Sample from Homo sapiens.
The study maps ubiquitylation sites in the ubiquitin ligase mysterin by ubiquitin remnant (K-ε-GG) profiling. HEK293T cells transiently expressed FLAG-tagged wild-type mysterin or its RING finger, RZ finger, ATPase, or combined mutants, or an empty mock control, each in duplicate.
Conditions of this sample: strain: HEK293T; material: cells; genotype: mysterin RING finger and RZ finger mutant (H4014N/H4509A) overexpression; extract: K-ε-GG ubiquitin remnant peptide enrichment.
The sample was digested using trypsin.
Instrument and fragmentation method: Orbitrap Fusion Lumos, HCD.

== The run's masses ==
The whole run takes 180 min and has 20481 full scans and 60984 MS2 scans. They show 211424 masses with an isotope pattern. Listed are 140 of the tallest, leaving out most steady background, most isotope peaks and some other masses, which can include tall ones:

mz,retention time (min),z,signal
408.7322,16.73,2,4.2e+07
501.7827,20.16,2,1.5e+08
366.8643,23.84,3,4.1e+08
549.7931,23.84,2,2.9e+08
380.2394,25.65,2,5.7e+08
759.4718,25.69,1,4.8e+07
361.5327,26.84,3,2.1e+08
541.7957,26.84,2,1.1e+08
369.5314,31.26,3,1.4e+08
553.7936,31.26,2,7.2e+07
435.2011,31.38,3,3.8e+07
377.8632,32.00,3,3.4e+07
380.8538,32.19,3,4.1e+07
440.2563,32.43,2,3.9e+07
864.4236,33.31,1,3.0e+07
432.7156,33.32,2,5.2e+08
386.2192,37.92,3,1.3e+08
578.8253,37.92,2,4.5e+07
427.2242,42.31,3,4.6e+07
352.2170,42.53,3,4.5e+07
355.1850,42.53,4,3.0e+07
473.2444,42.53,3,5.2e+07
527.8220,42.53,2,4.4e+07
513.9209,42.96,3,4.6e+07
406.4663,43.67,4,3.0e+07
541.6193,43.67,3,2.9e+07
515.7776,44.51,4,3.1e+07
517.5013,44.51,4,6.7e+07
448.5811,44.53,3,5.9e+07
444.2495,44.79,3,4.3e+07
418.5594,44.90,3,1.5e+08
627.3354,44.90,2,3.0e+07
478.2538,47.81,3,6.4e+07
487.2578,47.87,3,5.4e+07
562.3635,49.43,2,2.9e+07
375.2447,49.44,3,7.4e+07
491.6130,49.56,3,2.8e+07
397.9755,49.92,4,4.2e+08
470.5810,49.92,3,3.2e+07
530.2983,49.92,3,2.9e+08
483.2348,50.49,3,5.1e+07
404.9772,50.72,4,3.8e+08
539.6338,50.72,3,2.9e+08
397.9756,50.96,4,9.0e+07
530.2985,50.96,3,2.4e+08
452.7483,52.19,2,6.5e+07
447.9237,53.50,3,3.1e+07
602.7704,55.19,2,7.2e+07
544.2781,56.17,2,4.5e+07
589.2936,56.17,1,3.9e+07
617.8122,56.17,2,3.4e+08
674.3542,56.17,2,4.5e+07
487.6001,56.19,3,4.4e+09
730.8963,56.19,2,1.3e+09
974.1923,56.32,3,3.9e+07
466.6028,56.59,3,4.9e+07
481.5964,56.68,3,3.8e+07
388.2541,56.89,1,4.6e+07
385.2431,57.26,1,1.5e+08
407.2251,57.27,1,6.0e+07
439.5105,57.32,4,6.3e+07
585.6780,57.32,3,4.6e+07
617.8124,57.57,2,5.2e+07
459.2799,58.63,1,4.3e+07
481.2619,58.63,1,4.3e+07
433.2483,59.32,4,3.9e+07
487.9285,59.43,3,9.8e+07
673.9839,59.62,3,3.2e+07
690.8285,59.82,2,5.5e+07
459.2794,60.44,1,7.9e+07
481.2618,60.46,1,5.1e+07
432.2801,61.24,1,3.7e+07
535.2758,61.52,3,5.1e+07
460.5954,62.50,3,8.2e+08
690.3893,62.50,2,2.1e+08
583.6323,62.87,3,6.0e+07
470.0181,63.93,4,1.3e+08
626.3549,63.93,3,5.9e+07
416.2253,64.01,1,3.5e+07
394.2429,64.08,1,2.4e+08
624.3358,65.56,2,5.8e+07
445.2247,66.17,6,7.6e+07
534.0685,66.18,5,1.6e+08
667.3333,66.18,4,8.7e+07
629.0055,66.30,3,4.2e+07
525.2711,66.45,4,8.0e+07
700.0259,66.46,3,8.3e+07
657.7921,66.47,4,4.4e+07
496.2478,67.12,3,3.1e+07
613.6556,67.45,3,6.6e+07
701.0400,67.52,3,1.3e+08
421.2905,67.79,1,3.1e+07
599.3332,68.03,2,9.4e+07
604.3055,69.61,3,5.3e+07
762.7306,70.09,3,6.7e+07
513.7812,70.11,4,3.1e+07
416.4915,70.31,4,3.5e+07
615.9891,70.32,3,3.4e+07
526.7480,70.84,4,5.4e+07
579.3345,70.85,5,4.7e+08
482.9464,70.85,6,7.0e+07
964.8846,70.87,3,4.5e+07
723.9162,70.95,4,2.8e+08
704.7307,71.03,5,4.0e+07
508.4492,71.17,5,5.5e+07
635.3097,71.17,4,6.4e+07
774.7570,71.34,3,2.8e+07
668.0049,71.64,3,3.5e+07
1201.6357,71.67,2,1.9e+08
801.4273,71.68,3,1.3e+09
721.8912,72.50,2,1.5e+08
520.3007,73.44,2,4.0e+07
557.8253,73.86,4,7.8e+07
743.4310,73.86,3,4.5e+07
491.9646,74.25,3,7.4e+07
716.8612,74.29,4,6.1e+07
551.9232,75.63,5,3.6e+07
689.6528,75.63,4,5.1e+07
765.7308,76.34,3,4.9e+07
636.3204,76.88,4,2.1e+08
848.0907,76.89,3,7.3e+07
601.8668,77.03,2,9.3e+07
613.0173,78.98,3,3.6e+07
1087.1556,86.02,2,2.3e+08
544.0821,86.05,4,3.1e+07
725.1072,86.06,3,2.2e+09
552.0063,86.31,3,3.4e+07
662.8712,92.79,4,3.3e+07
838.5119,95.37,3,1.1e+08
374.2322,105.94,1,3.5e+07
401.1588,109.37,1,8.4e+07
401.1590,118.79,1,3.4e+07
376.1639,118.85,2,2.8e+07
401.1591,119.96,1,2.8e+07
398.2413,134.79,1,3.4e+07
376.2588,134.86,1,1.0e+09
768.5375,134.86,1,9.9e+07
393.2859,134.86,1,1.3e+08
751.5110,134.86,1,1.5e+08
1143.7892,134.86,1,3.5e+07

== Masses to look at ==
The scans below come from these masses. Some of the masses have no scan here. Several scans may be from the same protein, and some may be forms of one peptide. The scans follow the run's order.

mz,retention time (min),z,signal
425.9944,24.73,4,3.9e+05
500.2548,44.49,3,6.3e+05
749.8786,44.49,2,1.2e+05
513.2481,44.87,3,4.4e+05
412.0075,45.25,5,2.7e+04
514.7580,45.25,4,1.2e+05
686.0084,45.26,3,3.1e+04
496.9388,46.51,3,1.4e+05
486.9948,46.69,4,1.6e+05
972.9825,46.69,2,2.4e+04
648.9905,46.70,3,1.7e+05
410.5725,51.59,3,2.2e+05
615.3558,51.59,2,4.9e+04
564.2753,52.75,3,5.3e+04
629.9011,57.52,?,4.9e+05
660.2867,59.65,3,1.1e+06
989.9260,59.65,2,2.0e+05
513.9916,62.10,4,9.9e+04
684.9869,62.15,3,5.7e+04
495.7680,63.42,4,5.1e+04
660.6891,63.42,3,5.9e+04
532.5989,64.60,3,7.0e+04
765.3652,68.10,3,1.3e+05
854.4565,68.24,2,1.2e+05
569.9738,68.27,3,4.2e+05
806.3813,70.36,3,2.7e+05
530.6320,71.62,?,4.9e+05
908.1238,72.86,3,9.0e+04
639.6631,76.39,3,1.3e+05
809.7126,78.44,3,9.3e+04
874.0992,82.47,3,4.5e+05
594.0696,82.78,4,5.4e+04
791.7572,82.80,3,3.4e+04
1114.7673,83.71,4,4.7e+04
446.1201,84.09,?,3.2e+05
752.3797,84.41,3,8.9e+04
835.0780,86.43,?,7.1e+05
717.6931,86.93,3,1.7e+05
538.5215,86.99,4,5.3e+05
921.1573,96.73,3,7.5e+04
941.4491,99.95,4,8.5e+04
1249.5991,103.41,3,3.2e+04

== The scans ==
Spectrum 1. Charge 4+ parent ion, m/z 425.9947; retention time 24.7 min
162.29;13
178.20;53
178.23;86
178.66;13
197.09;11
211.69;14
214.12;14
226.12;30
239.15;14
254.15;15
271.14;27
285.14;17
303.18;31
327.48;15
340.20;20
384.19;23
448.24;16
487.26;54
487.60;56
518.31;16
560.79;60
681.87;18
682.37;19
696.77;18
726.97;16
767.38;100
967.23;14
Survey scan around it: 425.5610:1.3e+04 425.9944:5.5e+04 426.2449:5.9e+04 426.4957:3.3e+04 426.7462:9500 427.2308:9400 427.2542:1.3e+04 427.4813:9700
Shortlist:
1. IKPK(+114.04)PQKPTHEQR [likely, 70%]
2. IK(+114.04)PKPQKPTHEQR [unlikely, 30%]
Too few site-determining ions to place the modification firmly.
Annotation (top candidate): internal PQ (226.12), y4^2 (285.14), y2 (303.18), internal PK(+114.04) (340.20), y6^2 (384.19), y7^2 (448.24), y11^3 (487.26), y11^3+i (487.60), y9^2 (560.79), y10^2 (681.87), y10^2+i (682.37), y6 (767.38)

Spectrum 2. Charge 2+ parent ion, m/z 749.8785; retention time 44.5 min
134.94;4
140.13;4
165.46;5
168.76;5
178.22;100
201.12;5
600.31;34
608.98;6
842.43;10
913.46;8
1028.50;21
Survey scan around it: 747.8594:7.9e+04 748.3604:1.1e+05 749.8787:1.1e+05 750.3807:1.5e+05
Shortlist:
1. EVK(+114.04)DAEIPEGAAR [probable, 90%]
Annotation: a2 (201.12), y6 (600.31), y8 (842.43), y9 (913.46), y10 (1028.50)

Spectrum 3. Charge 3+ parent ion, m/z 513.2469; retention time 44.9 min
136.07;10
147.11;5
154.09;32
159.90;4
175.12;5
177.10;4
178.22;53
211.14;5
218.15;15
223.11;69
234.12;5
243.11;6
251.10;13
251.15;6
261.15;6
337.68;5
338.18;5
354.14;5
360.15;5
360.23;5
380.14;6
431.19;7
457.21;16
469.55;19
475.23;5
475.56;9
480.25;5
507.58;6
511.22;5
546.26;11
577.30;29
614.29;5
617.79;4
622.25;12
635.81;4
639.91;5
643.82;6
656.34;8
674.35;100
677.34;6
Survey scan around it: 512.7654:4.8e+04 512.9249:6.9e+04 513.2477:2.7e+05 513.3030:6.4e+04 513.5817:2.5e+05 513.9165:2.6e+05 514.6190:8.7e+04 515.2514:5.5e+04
Shortlist:
1. SYENQK(+114.04)PPFDAK [confident, 99%]
Annotation: immonium Y (136.07), y1 (147.11), y2 (218.15), a2 (223.11), internal NQ (243.11), b2 (251.10), y6^2 (337.68), internal PFD (360.15), b3 (380.14), internal PFDA (431.19), internal PPFD (457.21), y4 (480.25), y5 (577.30), internal ENQK(+114.04) (614.29), b5 (622.25), y10-NH3^2 (635.81), y6-H2O (656.34), y6 (674.35)

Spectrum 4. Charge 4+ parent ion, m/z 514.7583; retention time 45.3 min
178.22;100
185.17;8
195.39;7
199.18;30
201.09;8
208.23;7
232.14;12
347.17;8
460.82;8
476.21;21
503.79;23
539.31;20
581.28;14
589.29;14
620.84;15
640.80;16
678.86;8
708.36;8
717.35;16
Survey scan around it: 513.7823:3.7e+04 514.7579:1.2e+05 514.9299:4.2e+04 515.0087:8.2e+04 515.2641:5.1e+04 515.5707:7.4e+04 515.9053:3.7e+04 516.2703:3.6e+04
Shortlist:
1. SQNK(+114.04)EDYAGLKEEFRK [probable, 90%]
Annotation: y8^2 (503.79), y9^2 (539.31), y10^2 (620.84), y5 (708.36)

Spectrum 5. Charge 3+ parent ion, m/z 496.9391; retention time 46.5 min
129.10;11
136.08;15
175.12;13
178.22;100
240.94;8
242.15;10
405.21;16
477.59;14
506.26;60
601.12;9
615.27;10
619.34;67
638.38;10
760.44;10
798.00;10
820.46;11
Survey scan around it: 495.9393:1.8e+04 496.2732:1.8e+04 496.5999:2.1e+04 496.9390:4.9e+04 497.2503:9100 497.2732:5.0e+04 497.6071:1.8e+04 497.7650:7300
Shortlist:
1. LQDK(+114.04)ATVLTTER [probable, 90%]
Annotation: y1 (175.12), b2 (242.15), y3 (405.21), y4 (506.26), y5 (619.34)

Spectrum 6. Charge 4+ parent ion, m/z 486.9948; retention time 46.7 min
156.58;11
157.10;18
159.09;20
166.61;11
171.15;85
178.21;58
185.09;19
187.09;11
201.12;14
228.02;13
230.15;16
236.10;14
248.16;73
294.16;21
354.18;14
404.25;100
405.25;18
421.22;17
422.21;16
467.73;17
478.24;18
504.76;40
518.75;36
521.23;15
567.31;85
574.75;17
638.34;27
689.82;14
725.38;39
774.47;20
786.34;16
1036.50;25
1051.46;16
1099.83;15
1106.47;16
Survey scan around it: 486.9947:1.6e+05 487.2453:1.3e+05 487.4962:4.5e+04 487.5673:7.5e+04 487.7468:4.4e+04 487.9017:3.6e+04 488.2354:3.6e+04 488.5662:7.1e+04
Shortlist:
1. GVHQK(+114.04)EGWPSSAYGVTK [confident, 99%]
Annotation: b2 (157.10), immonium W (159.09), internal PS (185.09), internal VT (201.12), y2-H2O (230.15), y2 (248.16), b3 (294.16), y4 (404.25), b4 (422.21), b8^2 (518.75), y5 (567.31), y6 (638.34), b12^2 (689.82), y7 (725.38), b8 (1036.50)

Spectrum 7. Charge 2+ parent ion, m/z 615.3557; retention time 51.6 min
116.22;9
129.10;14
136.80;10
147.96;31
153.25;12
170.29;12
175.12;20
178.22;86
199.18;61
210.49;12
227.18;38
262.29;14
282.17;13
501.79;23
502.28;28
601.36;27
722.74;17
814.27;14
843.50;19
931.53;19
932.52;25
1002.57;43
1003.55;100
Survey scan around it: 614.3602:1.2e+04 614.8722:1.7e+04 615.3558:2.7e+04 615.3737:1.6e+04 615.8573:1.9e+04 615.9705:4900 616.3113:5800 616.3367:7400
Shortlist:
1. LIC(+57.02)K(+114.04)AELIR [confident, 99%]
Annotation: y1 (175.12), a2 (199.18), b2 (227.18), y7^2 (502.28), y5 (601.36), y6 (843.50), y7 (1003.55)

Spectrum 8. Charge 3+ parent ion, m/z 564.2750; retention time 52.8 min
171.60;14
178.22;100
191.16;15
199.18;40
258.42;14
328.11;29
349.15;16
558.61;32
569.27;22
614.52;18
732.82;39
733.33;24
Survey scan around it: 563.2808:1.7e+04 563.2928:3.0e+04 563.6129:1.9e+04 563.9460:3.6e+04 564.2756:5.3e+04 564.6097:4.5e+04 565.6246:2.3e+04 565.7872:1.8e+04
Shortlist:
1. LLPDDPYEK(+114.04)AC(+57.02)QK [possible, 40%]
2. LLPDDPYEKAC(+57.02)QK(+114.04) [unlikely, 20%]
Too few site-determining ions to place the modification firmly.
Annotation (top candidate): a2 (199.18), internal PDD (328.11), parent-NH3^3 (558.61), y8^2 (569.27), y11^2 (732.82)

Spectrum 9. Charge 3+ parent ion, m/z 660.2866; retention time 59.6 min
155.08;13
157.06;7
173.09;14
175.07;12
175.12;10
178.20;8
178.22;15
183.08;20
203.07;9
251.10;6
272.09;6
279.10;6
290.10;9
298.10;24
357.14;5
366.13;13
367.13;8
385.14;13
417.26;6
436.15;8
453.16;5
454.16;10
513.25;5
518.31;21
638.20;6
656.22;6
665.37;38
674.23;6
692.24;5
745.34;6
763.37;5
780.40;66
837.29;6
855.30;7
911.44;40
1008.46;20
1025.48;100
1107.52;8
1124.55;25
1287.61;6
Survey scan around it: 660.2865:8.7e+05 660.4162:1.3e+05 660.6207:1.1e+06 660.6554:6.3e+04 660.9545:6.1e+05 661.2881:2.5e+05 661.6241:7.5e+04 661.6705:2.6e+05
Shortlist:
1. EADSSSDYVNMDFTK(+114.04)R [confident, 99%]
Annotation: internal SS-H2O (157.06), a2 (173.09), internal SS (175.07), y1 (175.12), b2-H2O (183.08), internal DS (203.07), internal DY-CO (251.10), internal DSS-H2O (272.09), internal DY (279.10), internal DSS (290.10), b3-H2O (298.10), internal SDY (366.13), b4-H2O (385.14), y2 (417.26), internal SSDY (453.16), y7^2 (513.25), y3 (518.31), y4 (665.37), b7-H2O (674.23), b7 (692.24), y11^2 (745.34), y5-NH3 (763.37), y5 (780.40), b8-H2O (837.29), b8 (855.30), y6 (911.44), y7-NH3 (1008.46), y7 (1025.48), y8-NH3 (1107.52), y8 (1124.55), y9 (1287.61)

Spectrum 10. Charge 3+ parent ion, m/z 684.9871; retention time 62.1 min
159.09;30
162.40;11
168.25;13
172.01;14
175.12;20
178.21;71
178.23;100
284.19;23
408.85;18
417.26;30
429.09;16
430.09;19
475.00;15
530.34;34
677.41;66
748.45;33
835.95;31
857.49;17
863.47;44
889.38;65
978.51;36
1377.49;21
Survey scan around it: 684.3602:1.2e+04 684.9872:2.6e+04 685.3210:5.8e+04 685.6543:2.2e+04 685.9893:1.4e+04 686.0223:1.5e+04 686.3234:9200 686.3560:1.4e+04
Shortlist:
1. MVREEEDWDDAFIK(+114.04)R [confident, 99%]
Annotation: immonium W (159.09), y1 (175.12), y2 (417.26), y3 (530.34), y4 (677.41), y5 (748.45), y6 (863.47), b7 (889.38), y7 (978.51)

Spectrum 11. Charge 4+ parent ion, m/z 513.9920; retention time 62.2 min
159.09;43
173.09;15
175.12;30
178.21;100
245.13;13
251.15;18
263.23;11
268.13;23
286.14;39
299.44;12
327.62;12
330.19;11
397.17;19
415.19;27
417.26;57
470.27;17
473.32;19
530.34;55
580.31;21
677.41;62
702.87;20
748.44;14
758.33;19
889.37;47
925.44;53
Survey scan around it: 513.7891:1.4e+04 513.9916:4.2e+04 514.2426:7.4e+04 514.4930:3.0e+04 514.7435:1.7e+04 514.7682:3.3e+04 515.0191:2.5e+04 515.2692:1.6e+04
The same neutral mass as scan 10, at another charge and at about the same time. Shared peaks include scan 10's b7, y1, y2, y3 and y4.
Shortlist:
1. MVREEEDWDDAFIK(+114.04)R [probable, 90%]
Annotation: immonium W (159.09), y1 (175.12), y2 (417.26), y3 (530.34), y4 (677.41), b7 (889.37)

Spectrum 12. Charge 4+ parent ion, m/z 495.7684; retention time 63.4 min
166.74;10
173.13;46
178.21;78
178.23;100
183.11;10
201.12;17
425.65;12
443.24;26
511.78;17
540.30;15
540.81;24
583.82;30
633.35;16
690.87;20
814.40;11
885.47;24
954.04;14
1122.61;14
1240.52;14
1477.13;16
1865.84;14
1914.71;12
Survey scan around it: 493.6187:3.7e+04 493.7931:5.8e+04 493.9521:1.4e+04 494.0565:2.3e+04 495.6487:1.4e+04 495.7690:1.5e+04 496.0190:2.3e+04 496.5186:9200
Shortlist:
1. SLQSALDVSPK(+114.04)HVLSER [probable, 90%]
Annotation: a2 (173.13), b2-H2O (183.11), b2 (201.12), y8^2 (540.30), y9^2 (583.82), y10^2 (633.35), y11^2 (690.87)

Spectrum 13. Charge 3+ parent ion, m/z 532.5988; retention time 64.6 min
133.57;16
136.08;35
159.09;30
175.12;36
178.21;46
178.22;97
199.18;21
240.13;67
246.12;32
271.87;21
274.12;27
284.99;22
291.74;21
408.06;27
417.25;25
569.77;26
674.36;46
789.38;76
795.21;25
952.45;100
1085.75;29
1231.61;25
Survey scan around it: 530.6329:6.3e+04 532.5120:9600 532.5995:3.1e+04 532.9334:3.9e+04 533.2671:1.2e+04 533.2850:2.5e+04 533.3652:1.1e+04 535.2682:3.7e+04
Shortlist:
1. GSLLSWYDQEK(+114.04)R [confident, 99%]
Annotation: immonium Y (136.08), immonium W (159.09), y1 (175.12), b3-H2O (240.13), internal SW-CO (246.12), internal SW (274.12), y2 (417.25), y7^2 (569.77), y4 (674.36), y5 (789.38), y6 (952.45)

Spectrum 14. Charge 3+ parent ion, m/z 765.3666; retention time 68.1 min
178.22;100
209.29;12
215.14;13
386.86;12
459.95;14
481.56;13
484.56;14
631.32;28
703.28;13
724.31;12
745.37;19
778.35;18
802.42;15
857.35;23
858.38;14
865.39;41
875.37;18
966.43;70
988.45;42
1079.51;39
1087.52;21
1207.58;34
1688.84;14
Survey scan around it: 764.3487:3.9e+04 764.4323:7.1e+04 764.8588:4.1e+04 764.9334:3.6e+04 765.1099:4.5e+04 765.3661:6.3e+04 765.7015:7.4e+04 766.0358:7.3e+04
Shortlist:
1. K(+114.04)AC(+57.02)NDATLVQITSNMDSVGR [probable, 90%]
Annotation: internal TL (215.14), b5 (703.28), y7 (778.35), b7-H2O (857.35), y8 (865.39), b7 (875.37), y9 (966.43), b8 (988.45), y10 (1079.51), b9 (1087.52), y11 (1207.58), y16-H2O (1688.84)

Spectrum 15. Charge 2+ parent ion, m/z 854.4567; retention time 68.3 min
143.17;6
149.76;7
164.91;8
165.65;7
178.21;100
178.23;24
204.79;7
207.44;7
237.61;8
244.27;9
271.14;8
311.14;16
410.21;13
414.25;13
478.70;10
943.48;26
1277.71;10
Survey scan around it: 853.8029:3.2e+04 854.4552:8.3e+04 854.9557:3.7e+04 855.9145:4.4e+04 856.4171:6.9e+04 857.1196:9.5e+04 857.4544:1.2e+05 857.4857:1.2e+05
Shortlist:
1. YFVLK(+114.04)LETADAPAR [probable, 90%]
Annotation: b2 (311.14), b3 (410.21), y4 (414.25), y9 (943.48)

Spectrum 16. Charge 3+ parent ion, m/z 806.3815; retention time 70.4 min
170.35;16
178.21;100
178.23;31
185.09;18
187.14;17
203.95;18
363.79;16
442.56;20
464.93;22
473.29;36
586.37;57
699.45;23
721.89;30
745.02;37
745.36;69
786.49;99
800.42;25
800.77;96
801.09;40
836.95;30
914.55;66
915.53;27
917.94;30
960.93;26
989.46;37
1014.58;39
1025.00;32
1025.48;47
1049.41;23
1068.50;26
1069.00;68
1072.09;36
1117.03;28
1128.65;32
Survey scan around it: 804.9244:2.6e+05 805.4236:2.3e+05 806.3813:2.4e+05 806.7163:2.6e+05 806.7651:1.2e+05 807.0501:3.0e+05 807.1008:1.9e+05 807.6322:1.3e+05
Shortlist:
1. (+42.01)-AAPSAGSWSTFQHK(+114.04)ELMAADR [possible, 60%]
Annotation: b2 (185.09), y19^3 (745.02), y19^3+i (745.36), y16^2 (989.46), y17^2 (1025.00), y18^2 (1068.50), y19^2 (1117.03)

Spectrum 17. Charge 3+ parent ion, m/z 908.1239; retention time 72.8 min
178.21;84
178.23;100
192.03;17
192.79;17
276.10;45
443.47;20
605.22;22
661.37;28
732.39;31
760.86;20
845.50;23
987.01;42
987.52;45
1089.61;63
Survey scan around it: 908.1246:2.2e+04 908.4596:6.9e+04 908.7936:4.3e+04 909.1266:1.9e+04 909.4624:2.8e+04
Shortlist:
1. SYENQKPPFDAK(+114.04)NPFLAAVTTNR [possible, 50%]
2. SYENQK(+114.04)PPFDAKNPFLAAVTTNR [unlikely, 5%]
Too few site-determining ions to place the modification firmly.
Annotation (top candidate): b5-NH3 (605.22), y6 (661.37), y7 (732.39), y8 (845.50), y17^2 (987.01), y10 (1089.61)

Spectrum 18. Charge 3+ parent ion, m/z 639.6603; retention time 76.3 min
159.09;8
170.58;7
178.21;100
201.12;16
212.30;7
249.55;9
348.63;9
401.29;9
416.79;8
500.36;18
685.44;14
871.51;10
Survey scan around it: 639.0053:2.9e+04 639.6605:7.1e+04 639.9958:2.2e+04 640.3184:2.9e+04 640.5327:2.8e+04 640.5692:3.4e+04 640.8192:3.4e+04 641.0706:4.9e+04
Shortlist:
1. DLC(+57.02)QADK(+114.04)TWNAVLLR [probable, 90%]
Annotation: immonium W (159.09), a2 (201.12), y3 (401.29), y4 (500.36), y6 (685.44), y7 (871.51)

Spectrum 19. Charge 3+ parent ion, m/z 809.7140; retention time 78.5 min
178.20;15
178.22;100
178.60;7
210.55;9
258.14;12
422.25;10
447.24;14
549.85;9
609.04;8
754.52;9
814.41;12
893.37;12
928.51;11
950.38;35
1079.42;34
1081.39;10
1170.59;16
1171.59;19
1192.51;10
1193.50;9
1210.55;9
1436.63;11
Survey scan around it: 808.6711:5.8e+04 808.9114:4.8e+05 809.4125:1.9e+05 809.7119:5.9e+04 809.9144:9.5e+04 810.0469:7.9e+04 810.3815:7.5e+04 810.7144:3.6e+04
Shortlist:
1. ISTFK(+114.04)NWPFLEGC(+57.02)AC(+57.02)TPER [probable, 90%]
Annotation: y8 (950.38), y9 (1079.42), y10 (1192.51), y12 (1436.63)

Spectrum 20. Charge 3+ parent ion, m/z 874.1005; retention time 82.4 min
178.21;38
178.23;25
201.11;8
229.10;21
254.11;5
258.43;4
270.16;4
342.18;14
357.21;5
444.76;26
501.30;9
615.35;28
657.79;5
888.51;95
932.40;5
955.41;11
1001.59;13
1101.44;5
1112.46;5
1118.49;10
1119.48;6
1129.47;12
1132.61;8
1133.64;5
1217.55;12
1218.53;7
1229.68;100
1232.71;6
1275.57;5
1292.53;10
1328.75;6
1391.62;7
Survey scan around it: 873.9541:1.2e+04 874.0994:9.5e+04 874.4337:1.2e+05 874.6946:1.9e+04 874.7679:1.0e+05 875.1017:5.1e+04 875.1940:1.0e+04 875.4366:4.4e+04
Shortlist:
1. SSPLGQNDNSEYVPMLPGK(+114.04)FLGR [probable, 90%]
Annotation: internal PM-CO (201.11), internal PM (229.10), b3-H2O (254.11), internal PML (342.18), y7^2 (444.76), y8^2 (501.30), y10^2 (615.35), y7 (888.51), y8 (1001.59), b11-NH3 (1112.46), b11 (1129.47), y10 (1229.68), b12 (1292.53), y11 (1328.75), b13 (1391.62)

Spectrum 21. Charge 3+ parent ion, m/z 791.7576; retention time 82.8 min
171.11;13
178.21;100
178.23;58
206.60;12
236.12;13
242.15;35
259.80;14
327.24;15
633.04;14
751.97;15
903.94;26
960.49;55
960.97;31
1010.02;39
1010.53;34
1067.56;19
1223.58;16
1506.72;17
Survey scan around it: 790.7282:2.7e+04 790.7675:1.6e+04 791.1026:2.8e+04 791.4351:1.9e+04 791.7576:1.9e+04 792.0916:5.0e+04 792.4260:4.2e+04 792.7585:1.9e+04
Shortlist:
1. GLALVLSNVHFTGEK(+114.04)ELEFR [probable, 90%]
Annotation: b2 (171.11), b3 (242.15), y14^2 (903.94), y15^2 (960.49), y16^2 (1010.02), y11 (1506.72)

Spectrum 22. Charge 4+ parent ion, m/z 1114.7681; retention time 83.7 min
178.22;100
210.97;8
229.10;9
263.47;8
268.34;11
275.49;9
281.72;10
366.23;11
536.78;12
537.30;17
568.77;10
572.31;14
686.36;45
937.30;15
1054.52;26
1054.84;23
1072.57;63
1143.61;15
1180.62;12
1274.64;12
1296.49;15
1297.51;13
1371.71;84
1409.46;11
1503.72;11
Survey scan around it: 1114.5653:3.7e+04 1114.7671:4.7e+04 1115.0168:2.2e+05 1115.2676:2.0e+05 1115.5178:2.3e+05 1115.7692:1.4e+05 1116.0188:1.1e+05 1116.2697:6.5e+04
Shortlist:
1. AFDEDEDDPYVPMRPGVATPLVSSSDYMPMAPQNVSASK(+114.04)K [possible, 60%]
Annotation: internal PM (229.10), y9^2 (536.78), y10^2 (572.31), y12^2 (686.36), b8 (937.30), y9 (1072.57), y10 (1143.61), y11 (1274.64), b11 (1296.49), y12 (1371.71)

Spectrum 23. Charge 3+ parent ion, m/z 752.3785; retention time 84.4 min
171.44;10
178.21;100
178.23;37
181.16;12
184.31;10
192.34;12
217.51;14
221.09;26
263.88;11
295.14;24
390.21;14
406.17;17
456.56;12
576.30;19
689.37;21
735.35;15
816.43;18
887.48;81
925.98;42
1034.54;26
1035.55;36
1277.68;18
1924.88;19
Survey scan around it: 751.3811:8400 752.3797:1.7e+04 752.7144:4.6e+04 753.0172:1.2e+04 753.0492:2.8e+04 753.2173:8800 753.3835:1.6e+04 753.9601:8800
Shortlist:
1. YGGQPLFSEK(+114.04)FPTLWSGAR [probable, 90%]
Annotation: b2 (221.09), y4 (390.21), b4 (406.17), y5 (576.30), y6 (689.37), internal PLFSEK(+114.04) (816.43), y8 (887.48), y9 (1034.54)

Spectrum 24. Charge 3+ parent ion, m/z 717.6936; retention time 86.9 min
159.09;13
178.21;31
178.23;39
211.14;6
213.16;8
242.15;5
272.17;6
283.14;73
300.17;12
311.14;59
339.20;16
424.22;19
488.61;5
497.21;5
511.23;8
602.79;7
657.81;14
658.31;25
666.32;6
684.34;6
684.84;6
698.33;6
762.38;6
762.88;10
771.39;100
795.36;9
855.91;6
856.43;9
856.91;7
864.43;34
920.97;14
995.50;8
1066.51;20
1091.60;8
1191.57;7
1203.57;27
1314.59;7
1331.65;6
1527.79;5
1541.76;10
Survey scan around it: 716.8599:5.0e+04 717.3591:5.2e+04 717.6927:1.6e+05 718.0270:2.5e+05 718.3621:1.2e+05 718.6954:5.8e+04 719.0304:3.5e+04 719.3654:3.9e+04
Shortlist:
1. YFLWPLQHGTLHFC(+57.02)GFK [confident, 99%]
Annotation: immonium W (159.09), internal PL (211.14), internal LQ (242.15), internal LW-CO (272.17), a2 (283.14), internal LW (300.17), b2 (311.14), internal PLQ (339.20), b3 (424.22), y4 (511.23), y11-NH3^2 (657.81), y5 (658.31), y11^2 (666.32), y13-H2O^2 (762.38), y13-NH3^2 (762.88), y13^2 (771.39), y6 (795.36), y14-NH3^2 (855.91), y14^2 (864.43), y15^2 (920.97), y9 (1066.51), y10 (1203.57), y11-NH3 (1314.59), y13 (1541.76)

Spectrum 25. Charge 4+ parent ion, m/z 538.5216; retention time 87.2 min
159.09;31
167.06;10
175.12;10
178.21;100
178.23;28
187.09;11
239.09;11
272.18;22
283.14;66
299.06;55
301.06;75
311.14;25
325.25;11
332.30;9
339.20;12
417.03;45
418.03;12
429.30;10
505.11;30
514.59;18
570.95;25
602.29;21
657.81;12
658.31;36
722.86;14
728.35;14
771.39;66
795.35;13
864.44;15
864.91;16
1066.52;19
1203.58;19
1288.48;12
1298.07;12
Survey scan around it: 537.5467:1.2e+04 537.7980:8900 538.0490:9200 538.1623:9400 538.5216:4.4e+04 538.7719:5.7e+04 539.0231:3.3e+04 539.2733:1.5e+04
The same neutral mass as scan 24, in a different charge state and at about the same time. Recurring here: scan 24's b2, y5, y6, y9, y10, y13^2 and y14^2.
Shortlist:
1. YFLWPLQHGTLHFC(+57.02)GFK [confident, 99%]
Annotation: immonium W (159.09), a2 (283.14), b2 (311.14), internal PLQ (339.20), y13^3 (514.59), y10^2 (602.29), y11-NH3^2 (657.81), y5 (658.31), y12^2 (722.86), y13^2 (771.39), y6 (795.35), y14^2 (864.44), y9 (1066.52), y10 (1203.58)

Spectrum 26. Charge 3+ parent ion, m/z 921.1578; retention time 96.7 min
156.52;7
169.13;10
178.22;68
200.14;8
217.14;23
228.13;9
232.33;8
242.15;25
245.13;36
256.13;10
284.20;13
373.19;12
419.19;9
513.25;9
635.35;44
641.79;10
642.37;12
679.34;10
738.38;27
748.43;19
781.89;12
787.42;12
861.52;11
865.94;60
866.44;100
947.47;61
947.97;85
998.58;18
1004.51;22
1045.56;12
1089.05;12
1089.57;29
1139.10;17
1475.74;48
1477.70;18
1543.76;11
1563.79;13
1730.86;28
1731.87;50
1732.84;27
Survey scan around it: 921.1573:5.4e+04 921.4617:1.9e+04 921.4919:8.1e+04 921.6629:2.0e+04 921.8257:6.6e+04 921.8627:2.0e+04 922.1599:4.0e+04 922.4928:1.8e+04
Shortlist:
1. LMLQVGLIYPASPGC(+57.02)YHLLPYTVR [probable, 90%]
Annotation: internal QV-CO (200.14), a2 (217.14), internal QV (228.13), internal LQ (242.15), b2 (245.13), internal PAS (256.13), internal GLI (284.20), internal MLQ (373.19), internal YPAS (419.19), y5 (635.35), b6 (642.37), y12^2 (738.38), y6 (748.43), y13^2 (781.89), y7 (861.52), y15^2 (865.94), y15^2+i (866.44), y16^2 (947.47), y16^2+i (947.97), y8 (998.58), y19^2 (1089.05), y12 (1475.74), y15 (1730.86), y15+i (1731.87)

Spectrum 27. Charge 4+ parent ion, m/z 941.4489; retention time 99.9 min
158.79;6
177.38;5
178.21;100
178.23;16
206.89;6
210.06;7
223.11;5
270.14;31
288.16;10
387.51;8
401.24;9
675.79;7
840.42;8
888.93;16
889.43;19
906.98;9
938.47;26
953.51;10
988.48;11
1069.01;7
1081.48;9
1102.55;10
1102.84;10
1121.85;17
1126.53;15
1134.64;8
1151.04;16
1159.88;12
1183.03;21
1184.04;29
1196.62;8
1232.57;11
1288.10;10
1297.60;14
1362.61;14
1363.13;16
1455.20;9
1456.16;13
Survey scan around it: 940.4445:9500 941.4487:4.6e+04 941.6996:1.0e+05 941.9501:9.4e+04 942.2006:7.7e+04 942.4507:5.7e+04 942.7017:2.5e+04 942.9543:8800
Shortlist:
1. STVIGPGELWMQVDDC(+57.02)VVAQNM(+15.99)HELFLEK(+114.04)MR [unlikely, 30%]
2. STVIGPGELWMQVDDC(+57.02)VVAQNMHELFLEK(+114.04)M(+15.99)R [unlikely, 25%]
Too few site-determining ions to place the modification firmly.
Annotation (top candidate): b3-H2O (270.14), b3 (288.16), b4 (401.24), y13^2 (888.93), y13^2+i (889.43), y14^2 (938.47), y18-CH4SO^2 (1151.04), y18^2 (1183.03), y19^2 (1232.57), y20-NH3^2 (1288.10)

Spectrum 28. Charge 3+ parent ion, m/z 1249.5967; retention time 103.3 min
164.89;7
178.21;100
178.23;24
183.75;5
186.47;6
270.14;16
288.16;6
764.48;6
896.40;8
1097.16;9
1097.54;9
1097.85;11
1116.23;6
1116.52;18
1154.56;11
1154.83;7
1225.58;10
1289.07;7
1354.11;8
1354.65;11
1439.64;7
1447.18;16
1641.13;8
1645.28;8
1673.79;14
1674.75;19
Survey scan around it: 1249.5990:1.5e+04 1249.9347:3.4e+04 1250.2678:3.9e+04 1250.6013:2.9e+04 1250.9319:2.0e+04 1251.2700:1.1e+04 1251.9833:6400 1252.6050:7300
Shortlist:
1. STVIGPGELWMQVDDC(+57.02)VVAQNMHELFLEK(+114.04)MR [possible, 60%]
Annotation: b3-H2O (270.14), b3 (288.16), y21^2 (1354.11), y22^2 (1447.18), y26^2 (1645.28), y27^2 (1673.79)

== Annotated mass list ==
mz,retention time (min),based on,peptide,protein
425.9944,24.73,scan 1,IKPK(+114.04)PQKPTHEQR (site uncertain),IRS4
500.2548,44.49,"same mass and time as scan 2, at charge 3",EVK(+114.04)DAEIPEGAAR,IRS4
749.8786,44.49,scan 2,EVK(+114.04)DAEIPEGAAR,IRS4
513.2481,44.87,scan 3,SYENQK(+114.04)PPFDAK,POR
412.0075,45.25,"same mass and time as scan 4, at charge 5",SQNK(+114.04)EDYAGLKEEFRK,GSTO1
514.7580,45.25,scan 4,SQNK(+114.04)EDYAGLKEEFRK,GSTO1
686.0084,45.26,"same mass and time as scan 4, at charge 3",SQNK(+114.04)EDYAGLKEEFRK,GSTO1
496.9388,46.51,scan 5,LQDK(+114.04)ATVLTTER,PRPF19
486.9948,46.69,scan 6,GVHQK(+114.04)EGWPSSAYGVTK,CBR1
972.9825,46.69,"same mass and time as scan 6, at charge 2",GVHQK(+114.04)EGWPSSAYGVTK,CBR1
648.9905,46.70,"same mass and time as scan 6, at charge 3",GVHQK(+114.04)EGWPSSAYGVTK,CBR1
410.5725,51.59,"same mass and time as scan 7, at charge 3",LIC(+57.02)K(+114.04)AELIR,DCTN1
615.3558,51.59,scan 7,LIC(+57.02)K(+114.04)AELIR,DCTN1
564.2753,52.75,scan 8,LLPDDPYEK(+114.04)AC(+57.02)QK (only a guess),"GSTO1, if the peptide is right"
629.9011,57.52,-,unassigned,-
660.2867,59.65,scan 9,EADSSSDYVNMDFTK(+114.04)R,IRS4
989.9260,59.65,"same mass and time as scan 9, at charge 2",EADSSSDYVNMDFTK(+114.04)R,IRS4
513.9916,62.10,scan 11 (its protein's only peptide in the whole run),MVREEEDWDDAFIK(+114.04)R,ZCCHC12 (rests on one peptide)
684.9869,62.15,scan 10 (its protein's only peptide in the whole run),MVREEEDWDDAFIK(+114.04)R,ZCCHC12 (rests on one peptide)
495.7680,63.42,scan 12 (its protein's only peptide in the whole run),SLQSALDVSPK(+114.04)HVLSER,VRK3 (rests on one peptide)
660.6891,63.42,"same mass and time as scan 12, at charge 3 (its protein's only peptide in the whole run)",SLQSALDVSPK(+114.04)HVLSER,VRK3 (rests on one peptide)
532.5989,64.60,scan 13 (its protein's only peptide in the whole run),GSLLSWYDQEK(+114.04)R,MUTYH (rests on one peptide)
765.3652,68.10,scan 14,K(+114.04)AC(+57.02)NDATLVQITSNMDSVGR,GNB4
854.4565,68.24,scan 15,YFVLK(+114.04)LETADAPAR,IRS4
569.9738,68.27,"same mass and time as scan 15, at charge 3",YFVLK(+114.04)LETADAPAR,IRS4
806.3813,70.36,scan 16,(+42.01)-AAPSAGSWSTFQHK(+114.04)ELMAADR (uncertain),"CASP2, if the peptide is right"
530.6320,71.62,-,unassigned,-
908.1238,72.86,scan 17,SYENQKPPFDAK(+114.04)NPFLAAVTTNR (uncertain),"POR, if the peptide is right"
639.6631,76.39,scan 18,DLC(+57.02)QADK(+114.04)TWNAVLLR,GALE
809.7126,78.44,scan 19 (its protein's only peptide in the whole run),ISTFK(+114.04)NWPFLEGC(+57.02)AC(+57.02)TPER,BIRC5 (rests on one peptide)
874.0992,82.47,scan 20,SSPLGQNDNSEYVPMLPGK(+114.04)FLGR,IRS4
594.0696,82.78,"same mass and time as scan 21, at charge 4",GLALVLSNVHFTGEK(+114.04)ELEFR,CASP2
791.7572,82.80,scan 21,GLALVLSNVHFTGEK(+114.04)ELEFR,CASP2
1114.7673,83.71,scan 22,AFDEDEDDPYVPMRPGVATPLVSSSDYMPMAPQNVSASK(+114.04)K (uncertain),"IRS4, if the peptide is right"
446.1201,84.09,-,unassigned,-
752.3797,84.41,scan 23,YGGQPLFSEK(+114.04)FPTLWSGAR,HNRNPUL2
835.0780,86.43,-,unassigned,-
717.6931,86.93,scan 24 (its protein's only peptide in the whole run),YFLWPLQHGTLHFC(+57.02)GFK,NQO2 (rests on one peptide)
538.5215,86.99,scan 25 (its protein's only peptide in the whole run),YFLWPLQHGTLHFC(+57.02)GFK,NQO2 (rests on one peptide)
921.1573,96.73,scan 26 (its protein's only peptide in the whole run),LMLQVGLIYPASPGC(+57.02)YHLLPYTVR,PARS2 (rests on one peptide)
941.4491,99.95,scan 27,STVIGPGELWMQVDDC(+57.02)VVAQNM(+15.99)HELFLEK(+114.04)MR (only a guess),"IRS4, if the peptide is right"
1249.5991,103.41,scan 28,STVIGPGELWMQVDDC(+57.02)VVAQNMHELFLEK(+114.04)MR (uncertain),"IRS4, if the peptide is right"

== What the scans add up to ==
- Scans 1, 2, 9, 15 and 20: 5 peptides of Insulin receptor substrate 4 (IRS4, O14654). These scans cover residues 95-108, 672-684, 817-839 and 901-929 of its 1257 residues. Scans 22, 27 and 28 may belong here too.